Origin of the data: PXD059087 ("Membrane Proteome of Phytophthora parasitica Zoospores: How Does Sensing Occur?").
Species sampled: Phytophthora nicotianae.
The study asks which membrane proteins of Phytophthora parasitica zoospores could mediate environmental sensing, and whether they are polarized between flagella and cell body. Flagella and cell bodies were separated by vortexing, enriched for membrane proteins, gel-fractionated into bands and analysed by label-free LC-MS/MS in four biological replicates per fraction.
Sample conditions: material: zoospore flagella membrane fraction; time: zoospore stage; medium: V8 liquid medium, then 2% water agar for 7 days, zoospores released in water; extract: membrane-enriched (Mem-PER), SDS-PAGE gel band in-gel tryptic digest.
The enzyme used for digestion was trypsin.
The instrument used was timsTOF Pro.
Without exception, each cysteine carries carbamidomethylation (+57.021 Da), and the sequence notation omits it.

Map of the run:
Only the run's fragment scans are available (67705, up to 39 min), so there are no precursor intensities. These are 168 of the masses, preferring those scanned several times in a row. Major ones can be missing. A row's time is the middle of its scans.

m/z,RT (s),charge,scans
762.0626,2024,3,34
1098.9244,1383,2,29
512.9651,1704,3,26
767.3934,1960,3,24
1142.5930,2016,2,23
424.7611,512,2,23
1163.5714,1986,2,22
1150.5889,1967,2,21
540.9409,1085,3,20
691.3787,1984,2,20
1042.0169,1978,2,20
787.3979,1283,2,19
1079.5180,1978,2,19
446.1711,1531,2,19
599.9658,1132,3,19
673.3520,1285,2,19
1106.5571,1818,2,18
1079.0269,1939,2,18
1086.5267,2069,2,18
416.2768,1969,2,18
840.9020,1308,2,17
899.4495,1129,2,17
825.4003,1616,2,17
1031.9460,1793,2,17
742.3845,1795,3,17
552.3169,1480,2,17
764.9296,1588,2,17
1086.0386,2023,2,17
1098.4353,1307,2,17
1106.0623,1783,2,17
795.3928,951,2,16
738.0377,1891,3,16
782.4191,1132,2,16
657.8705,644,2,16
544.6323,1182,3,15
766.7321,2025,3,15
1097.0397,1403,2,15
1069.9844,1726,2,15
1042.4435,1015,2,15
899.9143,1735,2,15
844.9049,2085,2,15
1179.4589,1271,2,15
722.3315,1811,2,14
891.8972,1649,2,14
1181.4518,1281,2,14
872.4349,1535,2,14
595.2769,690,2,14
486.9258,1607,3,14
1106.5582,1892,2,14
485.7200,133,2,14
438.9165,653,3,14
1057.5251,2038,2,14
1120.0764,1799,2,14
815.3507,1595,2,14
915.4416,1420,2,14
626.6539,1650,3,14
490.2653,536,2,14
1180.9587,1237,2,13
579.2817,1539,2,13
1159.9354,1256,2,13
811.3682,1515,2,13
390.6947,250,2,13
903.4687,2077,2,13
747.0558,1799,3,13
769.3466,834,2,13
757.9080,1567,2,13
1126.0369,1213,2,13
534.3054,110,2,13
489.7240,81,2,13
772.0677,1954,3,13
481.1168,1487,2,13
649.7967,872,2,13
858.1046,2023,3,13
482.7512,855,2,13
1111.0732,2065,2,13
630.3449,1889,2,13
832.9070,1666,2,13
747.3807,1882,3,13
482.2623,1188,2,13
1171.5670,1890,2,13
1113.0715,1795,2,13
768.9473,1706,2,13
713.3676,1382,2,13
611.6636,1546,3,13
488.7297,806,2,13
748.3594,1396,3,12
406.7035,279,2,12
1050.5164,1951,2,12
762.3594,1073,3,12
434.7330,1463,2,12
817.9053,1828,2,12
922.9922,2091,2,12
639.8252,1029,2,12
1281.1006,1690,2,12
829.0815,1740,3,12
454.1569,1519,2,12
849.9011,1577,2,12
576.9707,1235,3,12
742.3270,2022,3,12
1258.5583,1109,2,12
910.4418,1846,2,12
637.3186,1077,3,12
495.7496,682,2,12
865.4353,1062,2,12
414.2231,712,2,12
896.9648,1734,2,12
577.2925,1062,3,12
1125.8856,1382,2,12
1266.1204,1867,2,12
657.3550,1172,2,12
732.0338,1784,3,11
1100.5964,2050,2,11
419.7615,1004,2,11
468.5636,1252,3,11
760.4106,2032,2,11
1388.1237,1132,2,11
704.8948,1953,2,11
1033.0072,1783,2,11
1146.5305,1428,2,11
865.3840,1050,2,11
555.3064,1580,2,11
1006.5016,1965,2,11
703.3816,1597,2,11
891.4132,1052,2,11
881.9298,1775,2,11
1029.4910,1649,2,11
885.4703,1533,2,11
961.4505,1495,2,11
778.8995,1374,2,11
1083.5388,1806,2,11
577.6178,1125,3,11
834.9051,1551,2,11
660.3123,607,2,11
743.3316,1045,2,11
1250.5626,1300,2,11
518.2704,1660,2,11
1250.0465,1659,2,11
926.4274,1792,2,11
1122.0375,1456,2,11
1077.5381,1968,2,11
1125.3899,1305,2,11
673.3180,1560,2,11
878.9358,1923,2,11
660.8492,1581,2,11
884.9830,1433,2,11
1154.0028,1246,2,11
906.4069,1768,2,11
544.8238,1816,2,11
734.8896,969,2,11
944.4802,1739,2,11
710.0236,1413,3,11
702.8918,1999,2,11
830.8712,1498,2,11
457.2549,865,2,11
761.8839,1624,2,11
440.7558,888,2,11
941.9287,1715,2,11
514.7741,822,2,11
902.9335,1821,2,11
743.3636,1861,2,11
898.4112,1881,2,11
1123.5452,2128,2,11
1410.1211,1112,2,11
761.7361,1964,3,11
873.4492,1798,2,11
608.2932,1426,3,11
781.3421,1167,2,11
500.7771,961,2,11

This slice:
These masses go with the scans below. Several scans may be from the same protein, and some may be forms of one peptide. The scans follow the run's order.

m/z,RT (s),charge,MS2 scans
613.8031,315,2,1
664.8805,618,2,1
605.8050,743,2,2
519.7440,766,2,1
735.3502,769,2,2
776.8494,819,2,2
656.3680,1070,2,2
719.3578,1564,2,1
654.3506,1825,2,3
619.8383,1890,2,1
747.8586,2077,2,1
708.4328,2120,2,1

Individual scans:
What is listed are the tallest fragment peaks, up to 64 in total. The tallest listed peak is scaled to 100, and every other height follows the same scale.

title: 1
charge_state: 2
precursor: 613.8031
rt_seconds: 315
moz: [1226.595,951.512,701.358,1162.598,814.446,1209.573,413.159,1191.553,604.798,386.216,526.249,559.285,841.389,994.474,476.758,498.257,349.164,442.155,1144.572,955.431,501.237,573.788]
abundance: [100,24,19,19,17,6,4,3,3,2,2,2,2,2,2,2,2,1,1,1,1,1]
Candidates, best first:
  M(+15.99)QHISLDNPR 0.99
From: START domain-containing protein (AM587_10012155, A0A0W8C359)
What each peak is: {"1226.595": "p", "951.512": "y8", "701.358": "y6", "814.446": "y7", "413.159": "b3", "604.798": "p-H2O++", "386.216": "y3", "526.249": "b4", "841.389": "b7", "349.164": "b3-CH4SO", "955.431": "b8", "501.237": "y4"}

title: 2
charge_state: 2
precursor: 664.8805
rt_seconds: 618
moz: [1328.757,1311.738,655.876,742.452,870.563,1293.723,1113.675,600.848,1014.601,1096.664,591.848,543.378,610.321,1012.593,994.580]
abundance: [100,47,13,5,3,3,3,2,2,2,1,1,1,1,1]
Candidates, best first:
  QSVGSKPTLLGNK 0.90
From: START domain-containing protein (AM587_10012155, A0A0W8C359)
What each peak is: {"1328.757": "p", "655.876": "p-H2O++", "742.452": "y7", "1113.675": "y11", "600.848": "y12++", "1014.601": "y10", "591.848": "y12-H2O++"}

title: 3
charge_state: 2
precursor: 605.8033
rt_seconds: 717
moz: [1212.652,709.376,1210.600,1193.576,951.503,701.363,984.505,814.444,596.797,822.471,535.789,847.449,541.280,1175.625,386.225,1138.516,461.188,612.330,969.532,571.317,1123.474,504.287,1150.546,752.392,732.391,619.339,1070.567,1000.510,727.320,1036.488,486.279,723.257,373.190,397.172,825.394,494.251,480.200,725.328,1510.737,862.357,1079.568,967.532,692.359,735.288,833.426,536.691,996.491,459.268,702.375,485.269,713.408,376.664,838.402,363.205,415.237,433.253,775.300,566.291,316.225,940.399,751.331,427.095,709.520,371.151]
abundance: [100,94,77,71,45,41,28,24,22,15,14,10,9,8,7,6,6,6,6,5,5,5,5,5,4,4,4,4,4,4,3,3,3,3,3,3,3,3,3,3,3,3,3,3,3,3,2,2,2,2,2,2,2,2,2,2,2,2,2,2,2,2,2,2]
Relative to scan 1, this peptide measures about 16.00 Da lighter. The peaks in common include scan 1's y6, y7 and y8. Moved by the same mass: scan 1's b7 to 825.394.
Candidates, best first:
  MQHISLDNPR 0.98
From: START domain-containing protein (AM587_10012155, A0A0W8C359)
What each peak is: {"1210.600": "p", "951.503": "y8", "701.363": "y6", "814.444": "y7", "596.797": "p-H2O++", "1036.488": "b9", "397.172": "b3", "825.394": "b7", "1079.568": "y9", "692.359": "b6-H2O"}

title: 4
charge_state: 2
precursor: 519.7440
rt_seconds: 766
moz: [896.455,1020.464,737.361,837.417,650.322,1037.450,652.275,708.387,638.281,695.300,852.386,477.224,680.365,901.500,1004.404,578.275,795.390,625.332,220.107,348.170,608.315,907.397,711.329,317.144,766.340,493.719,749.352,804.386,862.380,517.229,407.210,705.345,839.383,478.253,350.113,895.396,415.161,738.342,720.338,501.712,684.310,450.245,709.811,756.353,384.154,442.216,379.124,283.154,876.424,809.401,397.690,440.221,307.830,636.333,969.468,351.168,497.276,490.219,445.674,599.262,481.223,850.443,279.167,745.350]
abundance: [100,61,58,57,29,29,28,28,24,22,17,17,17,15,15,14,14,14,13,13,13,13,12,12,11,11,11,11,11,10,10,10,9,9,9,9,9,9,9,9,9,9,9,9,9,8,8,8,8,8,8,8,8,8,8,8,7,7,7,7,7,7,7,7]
Candidates, best first:
  WDSATATMR 0.80
From: START domain-containing protein (AM587_10012155, A0A0W8C359), if the peptide is right
What each peak is: {"737.361": "y7", "650.322": "y6", "852.386": "y8", "407.210": "y3", "478.253": "y4", "720.338": "y7-NH3"}

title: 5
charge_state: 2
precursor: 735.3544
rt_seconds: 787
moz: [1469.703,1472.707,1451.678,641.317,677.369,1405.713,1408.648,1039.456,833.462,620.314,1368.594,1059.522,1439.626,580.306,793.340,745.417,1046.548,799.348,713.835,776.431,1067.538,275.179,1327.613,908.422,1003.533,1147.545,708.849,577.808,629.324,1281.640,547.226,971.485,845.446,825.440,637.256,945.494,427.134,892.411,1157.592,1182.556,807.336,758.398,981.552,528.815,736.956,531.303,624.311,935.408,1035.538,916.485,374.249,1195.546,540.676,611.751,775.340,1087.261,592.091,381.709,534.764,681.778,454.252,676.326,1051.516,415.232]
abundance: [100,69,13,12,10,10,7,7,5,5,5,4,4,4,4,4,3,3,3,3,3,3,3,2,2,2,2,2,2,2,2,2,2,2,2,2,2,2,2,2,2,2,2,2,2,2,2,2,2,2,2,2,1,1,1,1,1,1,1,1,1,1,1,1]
Candidates, best first:
  TSVDSM(+15.99)GVVM(+15.99)GVQK 0.99
From: START domain-containing protein (AM587_10012155, A0A0W8C359)
What each peak is: {"1469.703": "p", "641.317": "y12++", "677.369": "y6", "1039.456": "b10", "833.462": "y8", "793.340": "b8", "776.431": "y7", "1067.538": "y10", "275.179": "y2", "1003.533": "y10-CH4SO", "1281.640": "y12", "637.256": "b6", "892.411": "b9", "1182.556": "y11", "374.249": "y3", "1195.546": "b12", "775.340": "b8-H2O", "676.326": "y13-NH3++"}

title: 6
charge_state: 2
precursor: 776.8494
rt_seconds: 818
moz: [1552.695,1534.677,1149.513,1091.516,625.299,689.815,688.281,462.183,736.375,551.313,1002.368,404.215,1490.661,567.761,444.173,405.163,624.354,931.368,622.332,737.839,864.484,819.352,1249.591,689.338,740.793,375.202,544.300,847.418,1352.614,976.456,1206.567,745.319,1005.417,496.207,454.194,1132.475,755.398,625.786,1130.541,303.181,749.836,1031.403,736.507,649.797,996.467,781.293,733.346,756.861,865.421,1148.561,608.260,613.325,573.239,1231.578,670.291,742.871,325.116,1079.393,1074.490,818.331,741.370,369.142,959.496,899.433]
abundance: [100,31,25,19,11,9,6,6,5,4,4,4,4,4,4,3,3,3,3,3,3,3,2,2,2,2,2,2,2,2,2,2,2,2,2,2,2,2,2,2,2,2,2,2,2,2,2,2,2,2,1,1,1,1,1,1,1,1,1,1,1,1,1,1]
Candidates, best first:
  SSETGPEENAFTQR 0.99
From: START domain-containing protein (AM587_10012155, A0A0W8C359)
What each peak is: {"1552.695": "p", "1091.516": "y9", "625.299": "y11++", "689.815": "y12++", "688.281": "b7", "462.183": "b5", "736.375": "y6", "444.173": "b5-H2O", "405.163": "b4", "931.368": "b9", "622.332": "y5", "1249.591": "y11", "847.418": "y7-H2O", "976.456": "y8-H2O", "1130.541": "y10-H2O", "303.181": "y2", "865.421": "y7", "1231.578": "y11-H2O", "1074.490": "y9-NH3"}

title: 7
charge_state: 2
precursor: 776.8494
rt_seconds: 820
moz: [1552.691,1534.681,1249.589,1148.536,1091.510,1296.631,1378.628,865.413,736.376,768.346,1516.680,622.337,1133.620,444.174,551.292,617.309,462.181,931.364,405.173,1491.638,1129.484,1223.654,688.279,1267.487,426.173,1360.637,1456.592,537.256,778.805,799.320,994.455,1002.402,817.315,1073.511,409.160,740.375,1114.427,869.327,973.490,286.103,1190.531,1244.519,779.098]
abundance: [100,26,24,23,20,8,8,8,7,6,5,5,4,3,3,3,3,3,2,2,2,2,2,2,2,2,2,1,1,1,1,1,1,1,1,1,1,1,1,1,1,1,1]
Same precursor as scan 6 and at about the same time. The peaks in common include scan 6's b5, b7, b9, y5, y6, y7, y9 and y11.
Candidates, best first:
  SSETGPEENAFTQR 0.99
From: START domain-containing protein (AM587_10012155, A0A0W8C359)
What each peak is: {"1552.691": "p", "1249.589": "y11", "1148.536": "y10", "1091.510": "y9", "1378.628": "y12", "865.413": "y7", "736.376": "y6", "768.346": "p-NH3++", "622.337": "y5", "444.174": "b5-H2O", "551.292": "y4", "462.181": "b5", "931.364": "b9", "688.279": "b7", "1360.637": "y12-H2O", "537.256": "y9-H2O++", "799.320": "b8-H2O", "994.455": "y8", "1002.402": "b10", "817.315": "b8", "1073.511": "y9-H2O", "286.103": "b3-H2O"}

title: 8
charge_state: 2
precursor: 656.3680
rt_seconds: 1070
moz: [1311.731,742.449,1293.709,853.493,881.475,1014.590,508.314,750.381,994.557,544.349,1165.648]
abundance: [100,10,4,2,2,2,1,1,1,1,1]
Candidates, best first:
  (-17.03)-QSVGSKPTLLGNK 0.90
From: START domain-containing protein (AM587_10012155, A0A0W8C359)
What each peak is: {"1311.731": "p", "742.449": "y7", "881.475": "b9", "1014.590": "y10", "750.381": "b8-H2O", "994.557": "b10", "544.349": "y5"}

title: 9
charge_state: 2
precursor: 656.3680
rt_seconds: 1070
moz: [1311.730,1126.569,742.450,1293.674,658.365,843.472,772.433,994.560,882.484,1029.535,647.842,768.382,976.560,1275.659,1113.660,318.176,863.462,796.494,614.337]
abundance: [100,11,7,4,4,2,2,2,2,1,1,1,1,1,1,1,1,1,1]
Candidates, best first:
  (-17.03)-QSVGSKPTLLGNK 0.90
From: START domain-containing protein (AM587_10012155, A0A0W8C359)
What each peak is: {"1311.730": "p", "742.450": "y7", "994.560": "b10", "647.842": "p-NH3++", "768.382": "b8", "976.560": "b10-H2O", "1113.660": "y11", "318.176": "y3", "863.462": "b9-H2O"}

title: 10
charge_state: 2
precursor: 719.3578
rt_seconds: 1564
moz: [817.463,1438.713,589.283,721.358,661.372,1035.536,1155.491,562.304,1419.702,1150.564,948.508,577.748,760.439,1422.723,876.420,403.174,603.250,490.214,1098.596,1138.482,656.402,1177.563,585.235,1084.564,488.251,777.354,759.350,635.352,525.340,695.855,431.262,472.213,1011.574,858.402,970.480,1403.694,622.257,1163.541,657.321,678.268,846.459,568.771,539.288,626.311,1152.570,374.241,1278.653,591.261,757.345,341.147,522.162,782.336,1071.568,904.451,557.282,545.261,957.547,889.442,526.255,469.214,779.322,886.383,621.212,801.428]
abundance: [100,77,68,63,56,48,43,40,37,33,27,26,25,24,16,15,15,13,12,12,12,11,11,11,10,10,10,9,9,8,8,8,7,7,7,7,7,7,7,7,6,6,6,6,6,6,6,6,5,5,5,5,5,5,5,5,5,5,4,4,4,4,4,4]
Relative to scan 5, this peptide measures about 31.99 Da lighter. The peaks in common include scan 5's y3. Moved by the same mass: scan 5's b12 to 1163.541, y10 to 1035.536, y11 to 1150.564.
Candidates, best first:
  TSVDSMGVVMGVQK 0.99
From: START domain-containing protein (AM587_10012155, A0A0W8C359)
What each peak is: {"817.463": "y8", "661.372": "y6", "1035.536": "y10", "562.304": "y5", "1150.564": "y11", "948.508": "y9", "760.439": "y7", "876.420": "b9", "603.250": "b6-H2O", "490.214": "b5", "777.354": "b8", "431.262": "y4", "858.402": "b9-H2O", "1163.541": "b12", "374.241": "y3"}

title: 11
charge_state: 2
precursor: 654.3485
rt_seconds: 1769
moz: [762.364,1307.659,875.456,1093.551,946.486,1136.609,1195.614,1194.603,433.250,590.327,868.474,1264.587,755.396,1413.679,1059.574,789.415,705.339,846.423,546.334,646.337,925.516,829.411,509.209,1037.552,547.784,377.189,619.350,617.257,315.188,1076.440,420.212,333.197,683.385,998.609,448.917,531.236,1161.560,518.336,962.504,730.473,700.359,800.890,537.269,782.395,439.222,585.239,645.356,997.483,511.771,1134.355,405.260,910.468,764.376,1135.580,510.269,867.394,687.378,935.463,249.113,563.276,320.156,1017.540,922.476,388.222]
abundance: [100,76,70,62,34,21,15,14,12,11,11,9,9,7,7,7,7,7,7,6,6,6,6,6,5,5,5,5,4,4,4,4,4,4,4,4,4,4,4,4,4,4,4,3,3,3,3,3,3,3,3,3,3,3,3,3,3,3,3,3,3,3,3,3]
Candidates, best first:
  ITFALGDAVSGEK 0.99
From: START domain-containing protein (AM587_10012155, A0A0W8C359)
What each peak is: {"762.364": "y8", "875.456": "y9", "1093.551": "y11", "946.486": "y10", "1195.614": "y12 isotope", "1194.603": "y12", "433.250": "b4", "789.415": "b8", "705.339": "y7", "546.334": "b5", "420.212": "y4", "1161.560": "b12", "518.336": "a5", "700.359": "b7-H2O"}

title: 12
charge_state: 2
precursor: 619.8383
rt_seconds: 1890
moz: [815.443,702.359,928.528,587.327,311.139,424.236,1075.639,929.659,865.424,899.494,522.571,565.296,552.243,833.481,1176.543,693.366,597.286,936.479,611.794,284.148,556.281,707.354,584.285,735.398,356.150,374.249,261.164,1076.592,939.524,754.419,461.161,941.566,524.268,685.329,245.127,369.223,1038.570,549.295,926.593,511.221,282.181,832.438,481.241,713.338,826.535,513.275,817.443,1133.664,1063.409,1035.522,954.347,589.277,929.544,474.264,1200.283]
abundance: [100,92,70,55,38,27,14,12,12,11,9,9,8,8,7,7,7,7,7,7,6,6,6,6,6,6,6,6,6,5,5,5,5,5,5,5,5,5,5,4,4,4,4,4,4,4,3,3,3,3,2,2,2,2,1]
Candidates, best first:
  YFLLDGNQLR 0.90
From: START domain-containing protein (AM587_10012155, A0A0W8C359)
What each peak is: {"815.443": "y7", "702.359": "y6", "928.528": "y8", "587.327": "y5", "311.139": "b2", "374.249": "int FLL", "261.164": "int FL", "685.329": "y6-NH3"}

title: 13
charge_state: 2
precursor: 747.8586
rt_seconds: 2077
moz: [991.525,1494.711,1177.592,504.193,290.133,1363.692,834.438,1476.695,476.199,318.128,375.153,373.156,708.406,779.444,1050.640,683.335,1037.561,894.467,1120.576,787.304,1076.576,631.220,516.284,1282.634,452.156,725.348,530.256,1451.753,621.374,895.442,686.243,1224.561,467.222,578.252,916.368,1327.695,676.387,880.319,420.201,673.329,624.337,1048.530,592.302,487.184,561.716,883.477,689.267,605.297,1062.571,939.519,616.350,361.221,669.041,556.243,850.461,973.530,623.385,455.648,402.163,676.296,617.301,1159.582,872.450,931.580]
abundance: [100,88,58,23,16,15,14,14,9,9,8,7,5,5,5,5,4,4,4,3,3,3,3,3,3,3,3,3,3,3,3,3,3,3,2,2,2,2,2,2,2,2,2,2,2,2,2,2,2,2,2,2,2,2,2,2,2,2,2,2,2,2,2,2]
Candidates, best first:
  MWGEPDASLFSVR 0.99
From: START domain-containing protein (AM587_10012155, A0A0W8C359)
What each peak is: {"991.525": "y9", "1494.711": "p", "1177.592": "y11", "504.193": "b4", "290.133": "a2", "476.199": "a4", "318.128": "b2", "375.153": "b3", "708.406": "y6", "779.444": "y7", "894.467": "y8", "1120.576": "y10", "787.304": "b7", "621.374": "y5", "673.329": "y12-H2O++", "361.221": "y3", "1159.582": "y11-H2O"}

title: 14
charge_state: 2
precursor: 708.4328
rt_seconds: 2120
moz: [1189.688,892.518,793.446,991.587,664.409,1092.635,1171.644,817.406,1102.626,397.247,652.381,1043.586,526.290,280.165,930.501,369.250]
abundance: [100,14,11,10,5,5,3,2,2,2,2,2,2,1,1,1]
Candidates, best first:
  LIPTVVEGSFIIK 0.99
From: START domain-containing protein (AM587_10012155, A0A0W8C359)
What each peak is: {"1189.688": "y11", "892.518": "y8", "793.446": "y7", "991.587": "y9", "664.409": "y6", "1092.635": "y10", "397.247": "int PTVV", "1043.586": "b10", "526.290": "int PTVVE"}

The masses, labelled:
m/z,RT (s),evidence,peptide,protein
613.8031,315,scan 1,M(+15.99)QHISLDNPR,START domain-containing protein (A0A0W8C359)
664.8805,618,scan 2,QSVGSKPTLLGNK,START domain-containing protein (A0A0W8C359)
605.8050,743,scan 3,MQHISLDNPR,START domain-containing protein (A0A0W8C359)
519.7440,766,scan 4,WDSATATMR (uncertain),"START domain-containing protein (A0A0W8C359), if the peptide is right"
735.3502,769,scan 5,TSVDSM(+15.99)GVVM(+15.99)GVQK,START domain-containing protein (A0A0W8C359)
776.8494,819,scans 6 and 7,SSETGPEENAFTQR,START domain-containing protein (A0A0W8C359)
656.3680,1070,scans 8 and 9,(-17.03)-QSVGSKPTLLGNK,START domain-containing protein (A0A0W8C359)
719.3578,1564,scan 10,TSVDSMGVVMGVQK,START domain-containing protein (A0A0W8C359)
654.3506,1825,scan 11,ITFALGDAVSGEK,START domain-containing protein (A0A0W8C359)
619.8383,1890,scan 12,YFLLDGNQLR,START domain-containing protein (A0A0W8C359)
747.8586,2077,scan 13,MWGEPDASLFSVR,START domain-containing protein (A0A0W8C359)
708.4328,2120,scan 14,LIPTVVEGSFIIK,START domain-containing protein (A0A0W8C359)

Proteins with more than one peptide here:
- Scans 1, 2, 3, 5, 6, 7, 8, 9, 10, 11, 12, 13 and 14: 8 peptides of START domain-containing protein (AM587_10012155, A0A0W8C359). These scans cover residues 20-29, 72-84, 434-461, 470-482, 588-613 and 677-686 of its 693 residues. Scan 4 may belong here too.